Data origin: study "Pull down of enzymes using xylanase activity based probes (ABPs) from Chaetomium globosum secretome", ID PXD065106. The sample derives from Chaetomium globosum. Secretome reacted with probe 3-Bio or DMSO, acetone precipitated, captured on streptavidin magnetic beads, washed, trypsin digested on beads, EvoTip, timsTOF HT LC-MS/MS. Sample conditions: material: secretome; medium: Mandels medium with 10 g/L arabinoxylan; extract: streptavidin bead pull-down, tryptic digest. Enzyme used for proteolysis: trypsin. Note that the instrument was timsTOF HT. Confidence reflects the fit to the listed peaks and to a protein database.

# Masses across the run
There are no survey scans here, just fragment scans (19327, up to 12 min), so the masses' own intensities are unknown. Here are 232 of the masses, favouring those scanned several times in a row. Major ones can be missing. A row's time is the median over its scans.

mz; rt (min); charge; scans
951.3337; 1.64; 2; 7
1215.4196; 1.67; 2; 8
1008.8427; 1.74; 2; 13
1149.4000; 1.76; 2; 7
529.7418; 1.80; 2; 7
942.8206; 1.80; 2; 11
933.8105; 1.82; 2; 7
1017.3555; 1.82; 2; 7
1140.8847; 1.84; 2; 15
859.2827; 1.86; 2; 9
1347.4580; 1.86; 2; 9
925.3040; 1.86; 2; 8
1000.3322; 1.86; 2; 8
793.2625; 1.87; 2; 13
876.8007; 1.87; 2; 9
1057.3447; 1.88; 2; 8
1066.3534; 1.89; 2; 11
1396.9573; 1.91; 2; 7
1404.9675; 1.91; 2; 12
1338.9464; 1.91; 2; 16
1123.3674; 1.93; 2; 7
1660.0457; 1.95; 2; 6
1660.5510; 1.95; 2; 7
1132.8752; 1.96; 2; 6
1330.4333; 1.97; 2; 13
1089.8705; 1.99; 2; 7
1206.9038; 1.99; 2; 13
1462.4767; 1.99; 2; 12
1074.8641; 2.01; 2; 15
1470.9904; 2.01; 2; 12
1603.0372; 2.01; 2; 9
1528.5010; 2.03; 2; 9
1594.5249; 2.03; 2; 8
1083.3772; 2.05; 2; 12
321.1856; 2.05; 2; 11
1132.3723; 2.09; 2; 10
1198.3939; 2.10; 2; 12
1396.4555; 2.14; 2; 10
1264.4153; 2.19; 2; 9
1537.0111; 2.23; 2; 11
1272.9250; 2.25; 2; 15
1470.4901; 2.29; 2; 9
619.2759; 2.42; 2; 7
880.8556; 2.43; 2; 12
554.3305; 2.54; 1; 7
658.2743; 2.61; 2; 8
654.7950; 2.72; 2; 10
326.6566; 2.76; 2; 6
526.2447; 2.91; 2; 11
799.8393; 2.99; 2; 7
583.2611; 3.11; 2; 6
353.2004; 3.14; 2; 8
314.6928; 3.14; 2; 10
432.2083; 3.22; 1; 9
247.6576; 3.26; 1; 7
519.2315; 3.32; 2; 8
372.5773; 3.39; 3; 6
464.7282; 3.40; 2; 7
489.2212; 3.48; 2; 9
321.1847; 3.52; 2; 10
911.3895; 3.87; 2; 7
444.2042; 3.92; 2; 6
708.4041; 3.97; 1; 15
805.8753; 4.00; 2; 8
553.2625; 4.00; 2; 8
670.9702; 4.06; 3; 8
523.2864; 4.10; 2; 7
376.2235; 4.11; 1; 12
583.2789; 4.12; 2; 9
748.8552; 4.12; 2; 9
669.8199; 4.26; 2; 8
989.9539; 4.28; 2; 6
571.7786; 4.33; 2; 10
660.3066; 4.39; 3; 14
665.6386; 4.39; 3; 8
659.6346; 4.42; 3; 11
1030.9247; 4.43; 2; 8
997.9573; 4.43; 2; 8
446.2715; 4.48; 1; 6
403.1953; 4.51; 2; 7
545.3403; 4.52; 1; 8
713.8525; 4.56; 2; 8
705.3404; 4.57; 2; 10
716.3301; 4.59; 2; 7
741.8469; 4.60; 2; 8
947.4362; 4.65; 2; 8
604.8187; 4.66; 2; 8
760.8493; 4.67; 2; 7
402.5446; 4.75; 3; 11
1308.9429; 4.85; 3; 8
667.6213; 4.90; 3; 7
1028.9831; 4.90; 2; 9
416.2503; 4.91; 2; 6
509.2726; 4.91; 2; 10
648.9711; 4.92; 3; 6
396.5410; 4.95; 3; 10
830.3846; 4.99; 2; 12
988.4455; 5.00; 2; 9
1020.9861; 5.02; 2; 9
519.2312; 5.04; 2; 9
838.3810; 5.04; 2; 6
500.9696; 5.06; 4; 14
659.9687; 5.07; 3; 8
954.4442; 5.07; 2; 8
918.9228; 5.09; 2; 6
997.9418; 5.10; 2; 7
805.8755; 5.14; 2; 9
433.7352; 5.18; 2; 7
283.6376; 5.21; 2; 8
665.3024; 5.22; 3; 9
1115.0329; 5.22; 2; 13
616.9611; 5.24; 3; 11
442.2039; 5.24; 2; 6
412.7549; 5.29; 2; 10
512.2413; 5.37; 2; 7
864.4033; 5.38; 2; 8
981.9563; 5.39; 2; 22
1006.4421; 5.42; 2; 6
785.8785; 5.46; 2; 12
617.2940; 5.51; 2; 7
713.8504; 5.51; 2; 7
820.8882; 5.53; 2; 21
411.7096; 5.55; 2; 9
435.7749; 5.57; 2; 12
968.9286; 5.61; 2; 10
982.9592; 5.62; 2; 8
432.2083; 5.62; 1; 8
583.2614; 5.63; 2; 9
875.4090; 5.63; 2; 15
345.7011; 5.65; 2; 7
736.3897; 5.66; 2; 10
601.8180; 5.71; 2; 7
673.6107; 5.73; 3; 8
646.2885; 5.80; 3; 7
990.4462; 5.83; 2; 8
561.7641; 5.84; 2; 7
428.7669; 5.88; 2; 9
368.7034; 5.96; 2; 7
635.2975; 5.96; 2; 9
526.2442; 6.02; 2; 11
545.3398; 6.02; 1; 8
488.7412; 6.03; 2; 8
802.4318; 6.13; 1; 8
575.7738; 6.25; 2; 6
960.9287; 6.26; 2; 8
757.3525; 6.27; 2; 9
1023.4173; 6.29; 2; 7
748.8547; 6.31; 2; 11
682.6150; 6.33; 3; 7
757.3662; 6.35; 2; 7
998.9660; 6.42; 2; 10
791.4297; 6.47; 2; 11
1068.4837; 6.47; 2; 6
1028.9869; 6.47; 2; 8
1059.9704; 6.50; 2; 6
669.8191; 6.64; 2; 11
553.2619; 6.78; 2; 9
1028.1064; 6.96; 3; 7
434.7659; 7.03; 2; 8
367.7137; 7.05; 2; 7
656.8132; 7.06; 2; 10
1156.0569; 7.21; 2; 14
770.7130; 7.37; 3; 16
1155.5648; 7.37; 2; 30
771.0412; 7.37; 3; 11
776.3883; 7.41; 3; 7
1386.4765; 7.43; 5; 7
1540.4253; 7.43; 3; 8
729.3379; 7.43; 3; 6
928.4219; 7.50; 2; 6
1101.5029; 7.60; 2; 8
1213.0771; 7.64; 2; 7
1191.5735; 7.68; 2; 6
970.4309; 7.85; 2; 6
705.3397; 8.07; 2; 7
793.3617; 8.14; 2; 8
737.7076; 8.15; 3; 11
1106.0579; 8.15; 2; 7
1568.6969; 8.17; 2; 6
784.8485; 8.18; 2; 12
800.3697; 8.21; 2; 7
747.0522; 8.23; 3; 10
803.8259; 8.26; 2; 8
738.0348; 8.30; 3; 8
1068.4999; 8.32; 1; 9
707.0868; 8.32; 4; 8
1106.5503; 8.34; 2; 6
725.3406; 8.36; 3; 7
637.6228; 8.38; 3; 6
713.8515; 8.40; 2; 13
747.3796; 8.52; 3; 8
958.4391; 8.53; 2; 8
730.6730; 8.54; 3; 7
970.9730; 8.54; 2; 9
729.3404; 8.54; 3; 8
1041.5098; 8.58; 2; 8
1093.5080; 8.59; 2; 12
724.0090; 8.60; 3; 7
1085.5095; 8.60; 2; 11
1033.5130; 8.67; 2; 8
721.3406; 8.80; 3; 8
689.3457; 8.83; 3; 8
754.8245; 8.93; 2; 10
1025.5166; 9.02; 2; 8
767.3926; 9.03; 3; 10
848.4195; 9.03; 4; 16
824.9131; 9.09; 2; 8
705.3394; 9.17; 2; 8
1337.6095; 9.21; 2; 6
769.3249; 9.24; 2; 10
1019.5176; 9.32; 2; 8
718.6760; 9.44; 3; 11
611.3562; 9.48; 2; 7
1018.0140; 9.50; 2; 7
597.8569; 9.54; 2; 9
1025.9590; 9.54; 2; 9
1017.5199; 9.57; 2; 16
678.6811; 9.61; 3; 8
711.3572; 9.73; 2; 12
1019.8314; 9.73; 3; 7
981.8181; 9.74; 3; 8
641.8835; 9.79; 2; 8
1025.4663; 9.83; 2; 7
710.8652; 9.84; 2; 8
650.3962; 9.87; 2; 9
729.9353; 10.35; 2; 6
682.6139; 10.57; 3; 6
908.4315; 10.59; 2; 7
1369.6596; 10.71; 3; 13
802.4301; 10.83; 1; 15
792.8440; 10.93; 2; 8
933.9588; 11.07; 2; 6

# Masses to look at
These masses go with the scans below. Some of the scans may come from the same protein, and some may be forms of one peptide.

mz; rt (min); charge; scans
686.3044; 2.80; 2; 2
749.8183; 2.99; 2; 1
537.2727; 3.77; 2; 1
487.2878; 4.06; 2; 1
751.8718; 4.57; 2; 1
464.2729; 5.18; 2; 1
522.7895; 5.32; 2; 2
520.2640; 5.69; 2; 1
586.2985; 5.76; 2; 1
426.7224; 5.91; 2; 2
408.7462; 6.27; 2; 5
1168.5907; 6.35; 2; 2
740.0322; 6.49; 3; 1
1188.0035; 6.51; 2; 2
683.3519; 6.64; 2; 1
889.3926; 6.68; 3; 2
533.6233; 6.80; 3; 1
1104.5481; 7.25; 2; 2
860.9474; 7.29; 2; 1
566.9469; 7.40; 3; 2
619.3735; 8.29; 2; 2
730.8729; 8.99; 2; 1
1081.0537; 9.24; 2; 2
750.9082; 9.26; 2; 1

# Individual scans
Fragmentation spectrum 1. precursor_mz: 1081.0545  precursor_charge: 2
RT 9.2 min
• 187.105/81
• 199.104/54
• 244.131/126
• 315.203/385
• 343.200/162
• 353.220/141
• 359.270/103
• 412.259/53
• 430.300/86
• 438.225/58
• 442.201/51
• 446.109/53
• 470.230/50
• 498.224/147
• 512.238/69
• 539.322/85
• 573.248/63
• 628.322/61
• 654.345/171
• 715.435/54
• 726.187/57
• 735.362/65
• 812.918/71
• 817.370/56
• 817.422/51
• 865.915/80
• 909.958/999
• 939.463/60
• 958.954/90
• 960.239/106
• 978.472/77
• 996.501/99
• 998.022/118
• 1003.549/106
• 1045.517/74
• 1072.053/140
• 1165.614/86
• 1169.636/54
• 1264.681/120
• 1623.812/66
Top candidate: SVGVPVDGEGVYGETAVDALVK - 90%
Source protein: Catalase (CHGG_02976, Q2H9X8)
What each peak is: b2 at 187.11, b3 at 244.13, a4 at 315.20, b4 at 343.20, internal-VGVP at 353.22, y3 at 359.27, y4 at 430.30, internal-PVDGE at 498.22, b6 at 539.32, b7 at 654.35, y7 at 715.44, y18(2+) at 909.96, b11-18 at 978.47, b11 at 996.50, prec-18(2+) at 1072.05, y11 at 1165.61, y12 at 1264.68

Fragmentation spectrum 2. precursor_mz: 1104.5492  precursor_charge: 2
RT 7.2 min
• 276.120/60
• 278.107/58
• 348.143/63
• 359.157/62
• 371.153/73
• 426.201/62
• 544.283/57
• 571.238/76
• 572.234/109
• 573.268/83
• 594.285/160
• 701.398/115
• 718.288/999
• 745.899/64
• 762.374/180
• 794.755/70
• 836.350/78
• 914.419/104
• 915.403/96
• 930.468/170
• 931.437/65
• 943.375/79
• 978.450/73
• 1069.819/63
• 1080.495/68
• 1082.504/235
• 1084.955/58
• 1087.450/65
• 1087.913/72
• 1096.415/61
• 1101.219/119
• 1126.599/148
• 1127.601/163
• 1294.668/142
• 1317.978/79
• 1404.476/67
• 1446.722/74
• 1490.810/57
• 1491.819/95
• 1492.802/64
Top candidate: DAAPAPAPAPAPVPAPVPDGTAEE - 90%
Source protein: threonine--tRNA ligase (CHGG_00402, Q2HHA2)
What each peak is: y3 at 348.14, internal-GTAE at 359.16, b5 at 426.20, internal-PDGTAE at 571.24, b7 at 594.29, y7 at 718.29, b9 at 762.37, y9 at 914.42, b11 at 930.47, y11 at 1082.50, b13 at 1126.60, b13 iso1 at 1127.60, b15 at 1294.67, y15 at 1446.72, b17 at 1490.81, b17 iso1 at 1491.82

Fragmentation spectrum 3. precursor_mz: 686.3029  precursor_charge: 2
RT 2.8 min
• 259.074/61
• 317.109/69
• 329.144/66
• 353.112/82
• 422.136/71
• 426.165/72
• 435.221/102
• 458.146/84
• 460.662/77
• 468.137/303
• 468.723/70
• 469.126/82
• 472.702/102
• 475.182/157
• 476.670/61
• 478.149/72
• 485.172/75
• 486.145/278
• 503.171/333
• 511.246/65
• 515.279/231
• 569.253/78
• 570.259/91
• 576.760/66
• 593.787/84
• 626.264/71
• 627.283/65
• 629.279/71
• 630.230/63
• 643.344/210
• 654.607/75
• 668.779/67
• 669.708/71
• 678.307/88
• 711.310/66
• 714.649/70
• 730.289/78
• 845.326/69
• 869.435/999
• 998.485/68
Top candidate: SDNGEPEGAAEAPK - 80% or none of these - 20%
Source protein: 14-3-3 domain-containing protein (CHGG_01571, Q2HDY3), if the peptide is right
What each peak is: b3 at 317.11, internal-EGAA at 329.14, y9(2+) at 435.22, b5-17 at 486.15, b5 at 503.17, y5 at 515.28, y12-17(2+) at 576.76, y7 at 643.34, y9 at 869.44, y10 at 998.49

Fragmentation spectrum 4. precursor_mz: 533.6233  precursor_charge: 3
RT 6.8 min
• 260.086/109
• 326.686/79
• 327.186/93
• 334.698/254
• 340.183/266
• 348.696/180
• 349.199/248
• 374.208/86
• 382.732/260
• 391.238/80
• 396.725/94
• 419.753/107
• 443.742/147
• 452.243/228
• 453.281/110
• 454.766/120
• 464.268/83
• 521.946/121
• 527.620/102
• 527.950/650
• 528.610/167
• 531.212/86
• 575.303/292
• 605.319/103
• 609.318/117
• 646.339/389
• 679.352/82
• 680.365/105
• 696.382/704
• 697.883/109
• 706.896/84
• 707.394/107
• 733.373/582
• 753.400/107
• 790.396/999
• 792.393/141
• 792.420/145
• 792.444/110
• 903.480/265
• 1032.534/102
Top candidate: WGKPVGALGSADEALK - 90%
Source protein: Catalase (CHGG_02976, Q2H9X8)
What each peak is: b7-17(2+) at 340.18, b7(2+) at 348.70, b8-17(2+) at 396.73, y9(2+) at 452.24, prec-18(3+) at 527.62, prec-17(3+) at 527.95, y5 at 575.30, y13-18(2+) at 605.32, y6 at 646.34, b7-17 at 679.35, b7 at 696.38, y15-18(2+) at 697.88, y15(2+) at 706.90, y15(2+) iso1 at 707.39, y7 at 733.37, y8 at 790.40, b8-17 at 792.44, y9 at 903.48

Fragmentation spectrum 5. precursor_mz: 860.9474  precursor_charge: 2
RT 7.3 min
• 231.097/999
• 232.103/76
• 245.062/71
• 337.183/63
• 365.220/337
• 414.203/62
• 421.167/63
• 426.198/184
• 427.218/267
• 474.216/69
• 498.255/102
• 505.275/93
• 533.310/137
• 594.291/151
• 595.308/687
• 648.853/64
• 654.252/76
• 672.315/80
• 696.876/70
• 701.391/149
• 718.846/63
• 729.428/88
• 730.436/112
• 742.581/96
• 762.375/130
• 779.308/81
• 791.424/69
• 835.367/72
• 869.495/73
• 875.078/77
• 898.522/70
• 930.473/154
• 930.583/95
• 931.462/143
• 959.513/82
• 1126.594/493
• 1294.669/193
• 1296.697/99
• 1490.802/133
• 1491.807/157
Relative to scan 2, the neutral mass is about 487.20 Da lighter. Recurring here: that scan's b5, b7, b9, b11, b13, b15 and b17. Shifted by that mass: that scan's y9 to 427.22 (y4 here), y11 to 595.31 (y6 here), y15 to 959.51 (y10 here).
Top candidate: DAAPAPAPAPAPVPAPVPD - 90%
Source protein: threonine--tRNA ligase (CHGG_00402, Q2HHA2)
What each peak is: y2 at 231.10, internal-APAP at 337.18, internal-PAPV at 365.22, b5 at 426.20, y4 at 427.22, y5 at 498.26, internal-PAPAPA at 505.28, internal-PAPAPV at 533.31, b7 at 594.29, y6 at 595.31, b9 at 762.38, y8 at 791.42, b11 at 930.47, y10 at 959.51, b13 at 1126.59, b15 at 1294.67, b17 at 1490.80, b17 iso1 at 1491.81

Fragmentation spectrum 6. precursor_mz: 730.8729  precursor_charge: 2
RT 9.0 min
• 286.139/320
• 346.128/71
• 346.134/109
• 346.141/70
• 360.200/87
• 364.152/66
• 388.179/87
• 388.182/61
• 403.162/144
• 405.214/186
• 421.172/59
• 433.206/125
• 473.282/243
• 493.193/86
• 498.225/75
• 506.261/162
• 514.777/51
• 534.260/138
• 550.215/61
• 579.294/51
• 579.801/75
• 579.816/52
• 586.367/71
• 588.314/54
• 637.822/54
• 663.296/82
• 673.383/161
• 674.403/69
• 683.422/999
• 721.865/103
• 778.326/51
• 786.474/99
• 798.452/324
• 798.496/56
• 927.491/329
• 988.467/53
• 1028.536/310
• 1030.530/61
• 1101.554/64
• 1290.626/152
Top candidate: GIDFTEDPLLQGR - 99%
Source protein: Catalase (CHGG_02976, Q2H9X8)
What each peak is: b3 at 286.14, internal-TED at 346.13, internal-DFT-18 at 346.14, y3 at 360.20, internal-DFT at 364.15, a4 at 405.21, b4 at 433.21, y4 at 473.28, internal-DFTE at 493.19, y9-17(2+) at 506.26, y9(2+) at 514.78, b5 at 534.26, y10-18(2+) at 579.29, y10-17(2+) at 579.80, y5 at 586.37, y10(2+) at 588.31, b6 at 663.30, y6 at 683.42, prec-18(2+) at 721.87, b7 at 778.33, y7 at 798.45, y8 at 927.49, b9 at 988.47, y9 at 1028.54, b10 at 1101.55, y11 at 1290.63

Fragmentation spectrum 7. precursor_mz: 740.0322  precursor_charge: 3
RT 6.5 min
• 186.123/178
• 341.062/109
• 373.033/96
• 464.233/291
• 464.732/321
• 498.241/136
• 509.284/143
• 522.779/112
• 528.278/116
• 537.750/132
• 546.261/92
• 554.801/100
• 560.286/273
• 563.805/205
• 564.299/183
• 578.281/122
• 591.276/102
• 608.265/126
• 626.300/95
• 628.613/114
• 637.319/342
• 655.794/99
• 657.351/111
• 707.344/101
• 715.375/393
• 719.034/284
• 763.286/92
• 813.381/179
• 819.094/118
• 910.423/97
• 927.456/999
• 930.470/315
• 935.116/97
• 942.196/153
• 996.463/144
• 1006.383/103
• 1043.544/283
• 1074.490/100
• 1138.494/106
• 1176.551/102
Top candidate: ALTSSHVSFITM[Oxidation]PDPAQGTNK - 90%
Source protein: CBM1 domain-containing protein (CHGG_10528, Q2GNC6)
What each peak is: y9(2+) at 464.23, y9(2+) iso1 at 464.73, y10(2+) at 537.75, b11-18(2+) at 563.81, b12-18(2+) at 637.32, y7 at 715.38, y8-17 at 813.38, y9-17 at 910.42, y9 at 927.46, b9 at 930.47, y10 at 1074.49

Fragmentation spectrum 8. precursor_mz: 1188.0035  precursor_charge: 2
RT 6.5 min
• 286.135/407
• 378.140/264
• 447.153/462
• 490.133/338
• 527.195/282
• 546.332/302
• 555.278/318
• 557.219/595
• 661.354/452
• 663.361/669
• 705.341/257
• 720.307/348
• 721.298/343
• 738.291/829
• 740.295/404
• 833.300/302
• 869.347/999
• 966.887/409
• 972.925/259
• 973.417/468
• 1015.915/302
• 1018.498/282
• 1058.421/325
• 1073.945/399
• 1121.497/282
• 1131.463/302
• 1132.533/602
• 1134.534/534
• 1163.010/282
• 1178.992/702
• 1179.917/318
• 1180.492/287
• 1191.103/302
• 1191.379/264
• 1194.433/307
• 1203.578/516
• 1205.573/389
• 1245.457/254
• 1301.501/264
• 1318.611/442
Top candidate: IDDSSGYMSTDAGGPMEDQASLK - 99%
Source protein: Catalase (CHGG_02976, Q2H9X8)
What each peak is: y5 at 546.33, b6-18 at 557.22, y6 at 661.35, b7 at 738.29, b8 at 869.35, y19(2+) at 972.93, y9 at 1018.50, y21(2+) at 1073.95, y22(2+) at 1131.46, y11 at 1132.53, prec-18(2+) at 1178.99, y12 at 1203.58, y13 at 1318.61

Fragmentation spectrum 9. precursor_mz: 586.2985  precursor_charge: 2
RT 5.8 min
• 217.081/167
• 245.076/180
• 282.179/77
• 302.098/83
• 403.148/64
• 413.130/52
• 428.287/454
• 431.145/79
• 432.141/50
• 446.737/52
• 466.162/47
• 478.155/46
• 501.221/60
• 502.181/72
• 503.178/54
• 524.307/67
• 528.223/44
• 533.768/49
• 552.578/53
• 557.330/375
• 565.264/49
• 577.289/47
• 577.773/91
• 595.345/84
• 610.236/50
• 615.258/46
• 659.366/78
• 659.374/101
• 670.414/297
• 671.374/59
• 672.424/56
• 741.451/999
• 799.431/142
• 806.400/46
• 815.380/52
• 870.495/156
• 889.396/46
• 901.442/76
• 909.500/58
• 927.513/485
Top candidate: DEGEALEPLAK - 99%
Source protein: Catalase (CHGG_02976, Q2H9X8)
What each peak is: a2 at 217.08, b2 at 245.08, internal-PLA at 282.18, b3 at 302.10, a4 at 403.15, b4-18 at 413.13, y4 at 428.29, b4 at 431.15, b5 at 502.18, y5 at 557.33, prec-18(2+) at 577.29, b6 at 615.26, y6 at 670.41, y7 at 741.45, y8 at 870.50, y9-18 at 909.50, y9 at 927.51

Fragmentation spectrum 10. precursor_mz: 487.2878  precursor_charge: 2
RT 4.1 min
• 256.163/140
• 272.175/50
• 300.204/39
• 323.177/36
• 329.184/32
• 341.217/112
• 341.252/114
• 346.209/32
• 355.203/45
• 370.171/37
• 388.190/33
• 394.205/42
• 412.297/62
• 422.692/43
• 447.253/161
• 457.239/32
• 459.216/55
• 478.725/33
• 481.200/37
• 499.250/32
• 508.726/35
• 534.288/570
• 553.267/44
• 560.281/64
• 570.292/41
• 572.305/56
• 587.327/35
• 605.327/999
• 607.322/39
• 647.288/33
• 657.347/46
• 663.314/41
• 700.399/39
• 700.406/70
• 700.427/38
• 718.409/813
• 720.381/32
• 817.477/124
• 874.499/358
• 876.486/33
Top candidate: VGVLASTQAK - 99%
Source protein: Catalase (CHGG_02976, Q2H9X8)
What each peak is: b3 at 256.16, y3-17 at 329.18, internal-GVLA at 341.22, y3 at 346.21, y4 at 447.25, y5 at 534.29, y6 at 605.33, y7-18 at 700.40, y7 at 718.41, y8 at 817.48, y9 at 874.50

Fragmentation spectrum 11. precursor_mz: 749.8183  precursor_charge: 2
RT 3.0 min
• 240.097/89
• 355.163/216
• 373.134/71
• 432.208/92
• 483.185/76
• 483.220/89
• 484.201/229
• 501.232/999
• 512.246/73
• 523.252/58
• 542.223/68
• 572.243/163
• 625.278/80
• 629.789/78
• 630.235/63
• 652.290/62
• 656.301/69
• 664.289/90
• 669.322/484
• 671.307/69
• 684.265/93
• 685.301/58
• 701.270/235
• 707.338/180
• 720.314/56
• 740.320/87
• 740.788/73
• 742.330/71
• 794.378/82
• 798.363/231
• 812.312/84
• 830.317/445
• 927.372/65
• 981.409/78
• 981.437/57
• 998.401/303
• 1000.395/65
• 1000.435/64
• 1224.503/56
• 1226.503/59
Top candidate: EADGQAEEPAPEQQ - 90%
Source protein: 14-3-3 domain-containing protein (CHGG_01571, Q2HDY3)
What each peak is: internal-PEQ at 355.16, b4 at 373.13, b5-18 at 483.19, y4-18 at 483.22, y4-17 at 484.20, y4 at 501.23, internal-PAPEQ at 523.25, y6-17 at 652.29, y6 at 669.32, b7 at 701.27, y7 at 798.36, b8-18 at 812.31, b8 at 830.32, b9 at 927.37, y9-17 at 981.41, b10 at 998.40, b12 at 1224.50

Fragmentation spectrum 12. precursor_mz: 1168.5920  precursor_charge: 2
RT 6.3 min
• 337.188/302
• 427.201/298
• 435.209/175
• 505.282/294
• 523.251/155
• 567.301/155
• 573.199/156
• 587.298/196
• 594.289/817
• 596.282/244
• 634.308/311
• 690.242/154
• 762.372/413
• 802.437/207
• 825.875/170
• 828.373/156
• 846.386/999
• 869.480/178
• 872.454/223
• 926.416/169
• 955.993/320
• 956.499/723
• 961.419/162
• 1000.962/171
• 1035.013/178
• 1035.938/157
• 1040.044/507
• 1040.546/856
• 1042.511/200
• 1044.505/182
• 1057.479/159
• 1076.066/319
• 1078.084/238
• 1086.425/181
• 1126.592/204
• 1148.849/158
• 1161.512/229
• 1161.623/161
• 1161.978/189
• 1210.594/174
Compared with scan 2, the neutral mass is about 128.09 Da heavier. Shared peaks include that scan's b7, b9 and b13. Shifted by that mass: that scan's y7 to 846.39 (y8 here), y9 to 1042.51 (y10 here), y11 to 1210.59 (y12 here).
Top candidate: DAAPAPAPAPAPVPAPVPDGTAEEK - 90%
Source protein: threonine--tRNA ligase (CHGG_00402, Q2HHA2)
What each peak is: internal-APAP at 337.19, b6 at 523.25, b7 at 594.29, y6 at 634.31, b9 at 762.37, y8-18 at 828.37, y8 at 846.39, y20(2+) at 955.99, y20(2+) iso1 at 956.50, y22(2+) at 1040.04, y22(2+) iso1 at 1040.55, y10 at 1042.51, b13 at 1126.59, y12 at 1210.59

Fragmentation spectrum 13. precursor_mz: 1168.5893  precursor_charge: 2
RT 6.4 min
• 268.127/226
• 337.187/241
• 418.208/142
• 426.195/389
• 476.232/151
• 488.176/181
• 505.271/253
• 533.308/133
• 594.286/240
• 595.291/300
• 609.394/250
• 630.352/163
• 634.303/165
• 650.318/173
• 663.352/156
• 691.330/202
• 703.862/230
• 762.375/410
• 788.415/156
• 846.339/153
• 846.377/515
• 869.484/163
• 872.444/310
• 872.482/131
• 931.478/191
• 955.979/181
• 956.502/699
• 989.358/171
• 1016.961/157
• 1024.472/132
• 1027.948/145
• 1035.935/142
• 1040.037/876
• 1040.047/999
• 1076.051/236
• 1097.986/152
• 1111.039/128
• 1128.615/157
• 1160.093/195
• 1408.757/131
The same precursor as scan 12 and at about the same time. The peaks in common include scan 12's b7, b9, y6, y8, y20(2+) and y22(2+).
Top candidate: DAAPAPAPAPAPVPAPVPDGTAEEK - 90%
Source protein: threonine--tRNA ligase (CHGG_00402, Q2HHA2)
What each peak is: internal-APAP at 337.19, b5 at 426.20, y4 at 476.23, internal-PAPAPA at 505.27, internal-PAPAPV at 533.31, b7 at 594.29, y6 at 634.30, b8 at 691.33, y14(2+) at 703.86, b9 at 762.38, y8 at 846.38, y20(2+) at 955.98, y22(2+) at 1040.04

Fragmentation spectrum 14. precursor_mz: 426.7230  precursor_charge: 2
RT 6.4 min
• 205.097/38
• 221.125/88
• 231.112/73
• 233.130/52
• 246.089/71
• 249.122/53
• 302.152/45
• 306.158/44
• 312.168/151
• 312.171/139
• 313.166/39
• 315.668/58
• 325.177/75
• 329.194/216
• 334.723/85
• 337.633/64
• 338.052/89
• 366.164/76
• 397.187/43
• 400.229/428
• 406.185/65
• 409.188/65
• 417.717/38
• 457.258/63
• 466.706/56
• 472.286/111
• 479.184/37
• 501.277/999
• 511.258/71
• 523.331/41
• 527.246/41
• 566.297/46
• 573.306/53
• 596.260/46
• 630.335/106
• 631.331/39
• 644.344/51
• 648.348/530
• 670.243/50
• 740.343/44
Top candidate: GFFTAPGR - 98%
Source protein: Catalase (CHGG_02976, Q2H9X8)
What each peak is: b2 at 205.10, internal-FT-18 at 231.11, internal-FT at 249.12, y3-17 at 312.17, y6-18(2+) at 315.67, y3 at 329.19, y4 at 400.23, prec-18(2+) at 417.72, y5 at 501.28, y6-18 at 630.34, y6 at 648.35

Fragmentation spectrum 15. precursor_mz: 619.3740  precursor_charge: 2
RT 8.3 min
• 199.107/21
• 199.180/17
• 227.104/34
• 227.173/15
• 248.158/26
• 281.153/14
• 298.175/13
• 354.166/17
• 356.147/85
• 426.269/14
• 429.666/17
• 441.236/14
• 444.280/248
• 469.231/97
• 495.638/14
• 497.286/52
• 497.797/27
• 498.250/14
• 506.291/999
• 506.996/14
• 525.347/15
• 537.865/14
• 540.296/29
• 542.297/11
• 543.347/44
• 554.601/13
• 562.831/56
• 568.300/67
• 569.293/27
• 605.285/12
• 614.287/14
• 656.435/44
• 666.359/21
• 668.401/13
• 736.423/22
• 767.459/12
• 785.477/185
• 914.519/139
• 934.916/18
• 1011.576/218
Top candidate: ILPEELVPVTK - 99%
Source protein: Catalase (CHGG_02976, Q2H9X8)
What each peak is: internal-PE-28 at 199.11, a2 at 199.18, internal-PE at 227.10, b2 at 227.17, y2 at 248.16, internal-PVT at 298.18, internal-PEE at 356.15, y4-18 at 426.27, y4 at 444.28, internal-LPEE at 469.23, y9-18(2+) at 497.29, y9(2+) at 506.29, y5-18 at 525.35, y5 at 543.35, y10(2+) at 562.83, internal-PEELV at 568.30, y6 at 656.44, y7-18 at 767.46, y7 at 785.48, y8 at 914.52, y9 at 1011.58

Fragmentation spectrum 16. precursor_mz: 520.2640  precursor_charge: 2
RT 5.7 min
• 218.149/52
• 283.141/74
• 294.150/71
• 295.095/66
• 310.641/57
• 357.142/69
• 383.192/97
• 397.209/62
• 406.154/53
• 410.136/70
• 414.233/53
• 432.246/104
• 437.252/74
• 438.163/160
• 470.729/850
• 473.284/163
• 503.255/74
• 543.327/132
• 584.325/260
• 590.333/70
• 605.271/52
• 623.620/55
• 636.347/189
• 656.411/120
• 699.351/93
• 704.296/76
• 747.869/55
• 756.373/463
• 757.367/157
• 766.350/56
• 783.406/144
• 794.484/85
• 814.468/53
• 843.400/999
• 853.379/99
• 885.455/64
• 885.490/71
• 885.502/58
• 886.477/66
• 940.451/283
Top candidate: VPSGDFYVR - 99%
Source protein: CBM1 domain-containing protein (CHGG_10528, Q2GNC6)
What each peak is: internal-PSGD at 357.14, y3 at 437.25, y8(2+) at 470.73, y4 at 584.33, y5 at 699.35, y6 at 756.37, b7 at 766.35, y7 at 843.40, y8 at 940.45

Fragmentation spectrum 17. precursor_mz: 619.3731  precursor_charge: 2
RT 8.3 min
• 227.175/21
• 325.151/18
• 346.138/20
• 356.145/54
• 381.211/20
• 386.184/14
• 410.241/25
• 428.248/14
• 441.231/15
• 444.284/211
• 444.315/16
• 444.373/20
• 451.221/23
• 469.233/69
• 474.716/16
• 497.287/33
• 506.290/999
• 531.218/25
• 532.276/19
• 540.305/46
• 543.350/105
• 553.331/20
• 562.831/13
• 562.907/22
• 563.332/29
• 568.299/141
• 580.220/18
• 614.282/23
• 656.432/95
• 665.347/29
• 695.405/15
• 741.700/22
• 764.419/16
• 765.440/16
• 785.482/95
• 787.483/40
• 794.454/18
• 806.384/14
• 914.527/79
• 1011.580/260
Same precursor as scan 15 and at about the same time. Shared peaks include scan 15's y4, y5, y6, y7, y8, y9, y9(2+) and y10(2+).
Top candidate: ILPEELVPVTK - 99%
Source protein: Catalase (CHGG_02976, Q2H9X8)
What each peak is: b2 at 227.18, internal-PEE at 356.15, y4 at 444.28, internal-LPEE at 469.23, y9-18(2+) at 497.29, y9(2+) at 506.29, y5 at 543.35, y10(2+) at 562.83, internal-PEELV at 568.30, y6 at 656.43, internal-PEELVP at 665.35, b6 at 695.41, y7 at 785.48, b7 at 794.45, y8 at 914.53, y9 at 1011.58

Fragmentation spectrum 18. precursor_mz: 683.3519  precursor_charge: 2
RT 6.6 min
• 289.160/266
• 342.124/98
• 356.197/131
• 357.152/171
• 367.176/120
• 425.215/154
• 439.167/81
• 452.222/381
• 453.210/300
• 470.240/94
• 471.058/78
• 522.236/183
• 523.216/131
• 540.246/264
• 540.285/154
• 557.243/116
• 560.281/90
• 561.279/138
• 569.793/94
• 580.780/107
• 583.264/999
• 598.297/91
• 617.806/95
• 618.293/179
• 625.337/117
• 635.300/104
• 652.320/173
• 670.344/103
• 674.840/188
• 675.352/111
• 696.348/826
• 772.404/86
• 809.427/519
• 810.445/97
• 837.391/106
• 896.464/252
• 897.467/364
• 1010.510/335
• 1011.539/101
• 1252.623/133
Top candidate: IGGQNSILMYNR - 99%
Source protein: CBM1 domain-containing protein (CHGG_10528, Q2GNC6)
What each peak is: y2 at 289.16, b4 at 356.20, internal-GGQN at 357.15, y3 at 452.22, b5-17 at 453.21, b5 at 470.24, internal-LMYN at 522.24, b6-17 at 540.25, y9-17(2+) at 561.28, y9(2+) at 569.79, y4 at 583.26, y10(2+) at 598.30, y11-18(2+) at 617.81, y11-17(2+) at 618.29, b7 at 670.34, prec-17(2+) at 674.84, y5 at 696.35, y6 at 809.43, y7 at 896.46, b9-17 at 897.47, y8 at 1010.51, y11 at 1252.62

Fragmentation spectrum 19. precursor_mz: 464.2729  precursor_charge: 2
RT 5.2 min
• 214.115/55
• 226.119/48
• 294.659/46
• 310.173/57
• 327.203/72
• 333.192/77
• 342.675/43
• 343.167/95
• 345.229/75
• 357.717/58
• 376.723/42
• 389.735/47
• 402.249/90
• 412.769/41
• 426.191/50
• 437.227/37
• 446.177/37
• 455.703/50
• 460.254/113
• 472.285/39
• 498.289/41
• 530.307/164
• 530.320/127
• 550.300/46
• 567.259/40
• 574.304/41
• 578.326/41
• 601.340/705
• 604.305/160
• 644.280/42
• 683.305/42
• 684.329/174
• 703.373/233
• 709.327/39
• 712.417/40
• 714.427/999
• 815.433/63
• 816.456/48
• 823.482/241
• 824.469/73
Top candidate: NVIAQLNR - 95%
Source protein: Catalase (CHGG_02976, Q2H9X8)
What each peak is: b2 at 214.12, b3-17 at 310.17, b3 at 327.20, y6(2+) at 357.72, y3 at 402.25, y4 at 530.31, y5 at 601.34, y6 at 714.43

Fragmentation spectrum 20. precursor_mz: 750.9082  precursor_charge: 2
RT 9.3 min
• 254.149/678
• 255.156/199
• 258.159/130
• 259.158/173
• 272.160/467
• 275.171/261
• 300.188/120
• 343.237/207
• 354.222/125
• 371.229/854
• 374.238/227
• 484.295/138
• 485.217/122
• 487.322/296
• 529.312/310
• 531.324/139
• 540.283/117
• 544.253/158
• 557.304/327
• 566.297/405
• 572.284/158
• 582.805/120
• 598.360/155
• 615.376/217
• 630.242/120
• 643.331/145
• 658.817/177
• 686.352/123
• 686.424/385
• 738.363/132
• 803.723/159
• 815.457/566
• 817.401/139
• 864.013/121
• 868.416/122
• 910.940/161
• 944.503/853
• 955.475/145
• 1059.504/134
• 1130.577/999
Top candidate: ASLVWEEAQIVAGK - 99%
Source protein: Catalase (CHGG_02976, Q2H9X8)
What each peak is: b3-18 at 254.15, b3 at 272.16, y3 at 275.17, b4 at 371.23, y4 at 374.24, y5 at 487.32, a5 at 529.31, b5 at 557.30, y6-17 at 598.36, y6 at 615.38, b6 at 686.35, y7 at 686.42, y8 at 815.46, b8-18 at 868.42, y9 at 944.50, y10 at 1130.58

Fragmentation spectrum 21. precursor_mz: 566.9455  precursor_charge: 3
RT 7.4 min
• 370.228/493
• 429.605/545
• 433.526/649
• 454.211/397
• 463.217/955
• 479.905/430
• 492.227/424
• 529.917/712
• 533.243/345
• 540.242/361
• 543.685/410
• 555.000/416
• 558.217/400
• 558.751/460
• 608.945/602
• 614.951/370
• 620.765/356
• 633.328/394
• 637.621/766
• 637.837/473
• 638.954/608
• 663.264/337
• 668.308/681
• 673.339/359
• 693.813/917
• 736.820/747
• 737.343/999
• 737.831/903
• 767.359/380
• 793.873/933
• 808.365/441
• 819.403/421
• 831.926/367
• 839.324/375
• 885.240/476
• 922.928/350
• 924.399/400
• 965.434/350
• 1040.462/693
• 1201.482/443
Top candidate: LISPTFDDHWSQPR - 90%
Source protein: Catalase (CHGG_02976, Q2H9X8)
What each peak is: y7-18(2+) at 454.21, y7(2+) at 463.22, y5 at 673.34, y12(2+) at 736.82, y8 at 1040.46

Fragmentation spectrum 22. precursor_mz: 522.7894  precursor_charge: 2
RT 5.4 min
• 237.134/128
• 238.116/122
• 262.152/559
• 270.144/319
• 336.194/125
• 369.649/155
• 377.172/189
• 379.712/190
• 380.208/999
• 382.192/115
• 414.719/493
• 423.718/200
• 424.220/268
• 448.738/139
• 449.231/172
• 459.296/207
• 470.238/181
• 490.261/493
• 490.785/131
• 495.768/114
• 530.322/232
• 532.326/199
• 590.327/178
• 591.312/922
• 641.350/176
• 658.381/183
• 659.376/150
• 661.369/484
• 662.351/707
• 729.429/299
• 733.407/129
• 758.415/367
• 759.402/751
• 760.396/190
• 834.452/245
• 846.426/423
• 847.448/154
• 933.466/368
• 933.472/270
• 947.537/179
Top candidate: DSLAQAAQLK - 80% or none of these - 20%
Source protein: Catalase (CHGG_02976, Q2H9X8), if the peptide is right
What each peak is: y4 at 459.30, y5 at 530.32, y6-17 at 641.35, y6 at 658.38, y7 at 729.43

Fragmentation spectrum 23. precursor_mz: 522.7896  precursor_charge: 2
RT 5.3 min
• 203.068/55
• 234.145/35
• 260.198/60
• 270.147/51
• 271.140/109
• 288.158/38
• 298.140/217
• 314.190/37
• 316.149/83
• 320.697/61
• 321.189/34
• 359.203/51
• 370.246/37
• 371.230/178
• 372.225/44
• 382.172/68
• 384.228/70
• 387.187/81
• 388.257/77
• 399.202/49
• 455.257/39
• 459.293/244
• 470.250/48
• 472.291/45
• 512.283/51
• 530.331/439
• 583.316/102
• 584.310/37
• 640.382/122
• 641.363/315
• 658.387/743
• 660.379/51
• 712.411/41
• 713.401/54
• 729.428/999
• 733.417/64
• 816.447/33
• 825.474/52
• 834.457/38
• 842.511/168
Top candidate: DSLAQAAQLK - 99%
Source protein: Catalase (CHGG_02976, Q2H9X8)
What each peak is: b2 at 203.07, y2 at 260.20, internal-AQA at 271.14, a3 at 288.16, b3-18 at 298.14, b3 at 316.15, y6-17(2+) at 321.19, y3-18 at 370.25, y3-17 at 371.23, internal-LAQA at 384.23, b4 at 387.19, y3 at 388.26, internal-QAAQ at 399.20, y4 at 459.29, y5 at 530.33, y6-17 at 641.36, y6 at 658.39, y7-17 at 712.41, y7 at 729.43, y8-17 at 825.47, y8 at 842.51

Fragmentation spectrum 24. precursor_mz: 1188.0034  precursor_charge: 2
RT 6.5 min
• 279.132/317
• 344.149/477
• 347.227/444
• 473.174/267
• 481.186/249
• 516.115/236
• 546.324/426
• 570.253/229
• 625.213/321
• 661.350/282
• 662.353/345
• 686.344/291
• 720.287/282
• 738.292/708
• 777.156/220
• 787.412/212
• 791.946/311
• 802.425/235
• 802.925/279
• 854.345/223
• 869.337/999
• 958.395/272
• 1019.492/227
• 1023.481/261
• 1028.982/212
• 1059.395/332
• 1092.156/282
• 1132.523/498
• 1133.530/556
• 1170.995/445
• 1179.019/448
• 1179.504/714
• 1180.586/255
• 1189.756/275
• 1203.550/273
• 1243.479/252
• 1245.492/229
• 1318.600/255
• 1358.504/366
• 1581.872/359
Same precursor as scan 8 and at about the same time. The peaks in common include that scan's b7, b8, y5, y6, y11 and y13.
Top candidate: IDDSSGYMSTDAGGPMEDQASLK - 90%
Source protein: Catalase (CHGG_02976, Q2H9X8)
What each peak is: b3 at 344.15, y3 at 347.23, y5 at 546.32, y6 at 661.35, b7-18 at 720.29, b7 at 738.29, b8 at 869.34, y11 at 1132.52, y11 iso1 at 1133.53, prec-18(2+) at 1179.02, prec-17(2+) at 1179.50, y12 at 1203.55, b12 at 1243.48, y13 at 1318.60

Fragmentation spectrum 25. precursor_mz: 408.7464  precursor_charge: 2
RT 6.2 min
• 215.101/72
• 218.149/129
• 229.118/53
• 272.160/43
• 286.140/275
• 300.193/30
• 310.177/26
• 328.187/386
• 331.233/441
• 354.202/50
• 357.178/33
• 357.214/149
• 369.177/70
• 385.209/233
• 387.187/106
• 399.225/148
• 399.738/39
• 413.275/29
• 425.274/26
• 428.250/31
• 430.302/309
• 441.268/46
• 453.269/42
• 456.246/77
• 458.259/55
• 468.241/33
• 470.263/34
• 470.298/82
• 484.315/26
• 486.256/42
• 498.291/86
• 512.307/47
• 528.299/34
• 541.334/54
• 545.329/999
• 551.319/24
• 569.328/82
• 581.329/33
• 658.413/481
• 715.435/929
Top candidate: TAVDALVK - 30% or none of these - 70%
Source protein: Catalase (CHGG_02976, Q2H9X8), if the peptide is right
What each peak is: internal-VD at 215.10, b3 at 272.16, internal-AVD at 286.14, internal-AVDA at 357.18, b4-18 at 369.18, b4 at 387.19, internal-VDAL at 399.23, prec-18(2+) at 399.74, y4-17 at 413.28, y4 at 430.30, y5-17 at 528.30, y5 at 545.33, y7 at 715.44

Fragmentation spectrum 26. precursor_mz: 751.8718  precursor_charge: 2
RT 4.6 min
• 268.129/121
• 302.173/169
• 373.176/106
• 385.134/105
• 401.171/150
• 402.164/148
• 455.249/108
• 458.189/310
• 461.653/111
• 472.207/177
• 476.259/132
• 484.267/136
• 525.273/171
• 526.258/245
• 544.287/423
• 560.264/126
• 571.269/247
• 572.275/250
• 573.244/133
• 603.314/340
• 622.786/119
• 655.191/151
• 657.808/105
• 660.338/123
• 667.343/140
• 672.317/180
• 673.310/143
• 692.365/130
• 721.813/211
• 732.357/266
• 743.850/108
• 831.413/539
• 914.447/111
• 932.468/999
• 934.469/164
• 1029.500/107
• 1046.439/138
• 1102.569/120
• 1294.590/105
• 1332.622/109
Top candidate: AVDDGITVEQAQEK - 99%
Source protein: ACB domain-containing protein (CHGG_03886, Q2H2W0)
What each peak is: b3-18 at 268.13, b4 at 401.17, b5 at 458.19, b6 at 571.27, y5 at 603.31, y12-18(2+) at 657.81, b7 at 672.32, y6 at 732.36, y7 at 831.41, y8-18 at 914.45, y8 at 932.47, y10 at 1102.57, y12 at 1332.62

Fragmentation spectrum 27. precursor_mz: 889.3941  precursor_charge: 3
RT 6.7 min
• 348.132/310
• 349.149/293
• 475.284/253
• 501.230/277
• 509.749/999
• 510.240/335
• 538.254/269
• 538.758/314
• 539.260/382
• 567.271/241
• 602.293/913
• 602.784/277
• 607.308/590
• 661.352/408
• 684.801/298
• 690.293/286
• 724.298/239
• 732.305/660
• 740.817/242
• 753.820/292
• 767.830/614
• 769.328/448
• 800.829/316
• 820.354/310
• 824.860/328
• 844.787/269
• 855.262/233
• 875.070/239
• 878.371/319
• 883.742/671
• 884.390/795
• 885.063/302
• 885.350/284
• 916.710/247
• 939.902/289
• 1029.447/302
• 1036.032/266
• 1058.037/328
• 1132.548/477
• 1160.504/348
Compared with scan 8, this peptide measures about 291.17 Da heavier. The peaks in common include scan 8's y6 and y11. Moved by the same mass: scan 8's b7 to 1029.45 (b9 here), b8 to 1160.50 (b10 here).
Top candidate: YKIDDSSGYMSTDAGGPMEDQASLK - 90%
Source protein: Catalase (CHGG_02976, Q2H9X8)
What each peak is: y9-17(2+) at 501.23, y9(2+) at 509.75, y10(2+) at 538.25, y10(2+) iso1 at 538.76, y10(2+) iso2 at 539.26, y12(2+) at 602.29, y6 at 661.35, b13(2+) at 732.31, b14(2+) at 767.83, b16(2+) at 824.86, b9 at 1029.45, y11 at 1132.55, b10 at 1160.50

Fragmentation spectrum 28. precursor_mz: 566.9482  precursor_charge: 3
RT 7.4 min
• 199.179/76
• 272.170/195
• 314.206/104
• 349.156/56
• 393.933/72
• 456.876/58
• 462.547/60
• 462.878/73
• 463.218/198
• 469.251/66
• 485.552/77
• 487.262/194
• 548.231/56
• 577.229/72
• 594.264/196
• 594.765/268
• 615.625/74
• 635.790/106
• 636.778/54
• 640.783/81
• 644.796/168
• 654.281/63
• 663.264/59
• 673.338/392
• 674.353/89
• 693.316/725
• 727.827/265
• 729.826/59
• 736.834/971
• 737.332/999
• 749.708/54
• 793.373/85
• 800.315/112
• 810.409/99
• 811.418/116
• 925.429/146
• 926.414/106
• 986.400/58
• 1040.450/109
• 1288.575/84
The same precursor as scan 21 and at about the same time. The peaks in common include that scan's y5, y7(2+), y8 and y12(2+).
Top candidate: LISPTFDDHWSQPR - 99%
Source protein: Catalase (CHGG_02976, Q2H9X8)
What each peak is: a2 at 199.18, y2 at 272.17, b3 at 314.21, y11(3+) at 462.55, y11(3+) iso1 at 462.88, y7(2+) at 463.22, y4-18 at 469.25, y4 at 487.26, y9(2+) at 594.26, y9(2+) iso1 at 594.77, y10-18(2+) at 635.79, y10(2+) at 644.80, y5 at 673.34, y11(2+) at 693.32, y12-18(2+) at 727.83, y12(2+) at 736.83, y12(2+) iso1 at 737.33, y13(2+) at 793.37, y6 at 810.41, y7 at 925.43, y8 at 1040.45, y10 at 1288.58

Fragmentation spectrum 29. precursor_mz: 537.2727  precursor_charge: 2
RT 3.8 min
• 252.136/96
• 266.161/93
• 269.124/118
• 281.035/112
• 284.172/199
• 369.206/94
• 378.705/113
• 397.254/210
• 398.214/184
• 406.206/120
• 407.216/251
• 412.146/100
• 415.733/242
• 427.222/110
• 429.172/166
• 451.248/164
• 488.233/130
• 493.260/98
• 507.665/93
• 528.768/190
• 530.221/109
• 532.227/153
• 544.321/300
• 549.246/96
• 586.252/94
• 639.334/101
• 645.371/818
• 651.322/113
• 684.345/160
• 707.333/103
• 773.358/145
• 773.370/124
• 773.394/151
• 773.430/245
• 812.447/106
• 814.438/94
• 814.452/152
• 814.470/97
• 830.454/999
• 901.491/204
Top candidate: DGAGQTFIHK - 99%
Source protein: Catalase (CHGG_02976, Q2H9X8)
What each peak is: y2-18 at 266.16, y2 at 284.17, y6-17(2+) at 378.71, y3 at 397.25, y7-17(2+) at 407.22, b5-17 at 412.15, y7(2+) at 415.73, b5 at 429.17, y8(2+) at 451.25, b6 at 530.22, y4 at 544.32, y5 at 645.37, y6 at 773.43, y7-18 at 812.45, y7 at 830.45, y8 at 901.49

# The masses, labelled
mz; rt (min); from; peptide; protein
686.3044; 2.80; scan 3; SDNGEPEGAAEAPK (uncertain); 14-3-3 domain-containing protein (Q2HDY3), if the peptide is right
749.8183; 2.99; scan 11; EADGQAEEPAPEQQ; 14-3-3 domain-containing protein (Q2HDY3)
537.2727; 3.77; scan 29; DGAGQTFIHK; Catalase (Q2H9X8)
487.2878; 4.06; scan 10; VGVLASTQAK; Catalase (Q2H9X8)
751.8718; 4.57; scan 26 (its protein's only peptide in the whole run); AVDDGITVEQAQEK; ACB domain-containing protein (Q2H2W0) (rests on one peptide)
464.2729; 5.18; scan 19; NVIAQLNR; Catalase (Q2H9X8)
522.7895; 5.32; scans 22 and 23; DSLAQAAQLK; Catalase (Q2H9X8)
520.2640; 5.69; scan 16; VPSGDFYVR; CBM1 domain-containing protein (Q2GNC6)
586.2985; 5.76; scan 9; DEGEALEPLAK; Catalase (Q2H9X8)
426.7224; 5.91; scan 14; GFFTAPGR; Catalase (Q2H9X8)
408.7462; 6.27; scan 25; TAVDALVK (only a guess); Catalase (Q2H9X8), if the peptide is right
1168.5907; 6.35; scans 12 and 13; DAAPAPAPAPAPVPAPVPDGTAEEK; threonine--tRNA ligase (Q2HHA2)
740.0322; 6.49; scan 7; ALTSSHVSFITM[Oxidation]PDPAQGTNK; CBM1 domain-containing protein (Q2GNC6)
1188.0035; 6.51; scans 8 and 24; IDDSSGYMSTDAGGPMEDQASLK; Catalase (Q2H9X8)
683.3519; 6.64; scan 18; IGGQNSILMYNR; CBM1 domain-containing protein (Q2GNC6)
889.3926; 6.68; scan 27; YKIDDSSGYMSTDAGGPMEDQASLK; Catalase (Q2H9X8)
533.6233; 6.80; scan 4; WGKPVGALGSADEALK; Catalase (Q2H9X8)
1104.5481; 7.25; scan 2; DAAPAPAPAPAPVPAPVPDGTAEE; threonine--tRNA ligase (Q2HHA2)
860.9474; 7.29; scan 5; DAAPAPAPAPAPVPAPVPD; threonine--tRNA ligase (Q2HHA2)
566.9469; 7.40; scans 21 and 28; LISPTFDDHWSQPR; Catalase (Q2H9X8)
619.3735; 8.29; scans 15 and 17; ILPEELVPVTK; Catalase (Q2H9X8)
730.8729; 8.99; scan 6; GIDFTEDPLLQGR; Catalase (Q2H9X8)
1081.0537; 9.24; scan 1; SVGVPVDGEGVYGETAVDALVK; Catalase (Q2H9X8)
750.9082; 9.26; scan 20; ASLVWEEAQIVAGK; Catalase (Q2H9X8)

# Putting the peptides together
- Scans 1, 4, 6, 8, 9, 10, 14, 15, 17, 19, 20, 21, 23, 24, 27, 28 and 29: 14 peptides of Catalase (CHGG_02976, Q2H9X8). These scans cover residues 34-69, 260-273, 319-329, 359-371, 406-415, 440-447, 456-469, 502-509, 559-578 and 649-686 of its 705 residues. Scans 22 and 25 may belong here too.
- Scans 2, 5, 12 and 13: 3 peptides of threonine--tRNA ligase (CHGG_00402, Q2HHA2). These scans cover residues 520-544 of its 716 residues.
- Scans 7, 16 and 18: 3 peptides of CBM1 domain-containing protein (CHGG_10528, Q2GNC6). These scans cover residues 107-115, 123-143 and 147-158 of its 337 residues.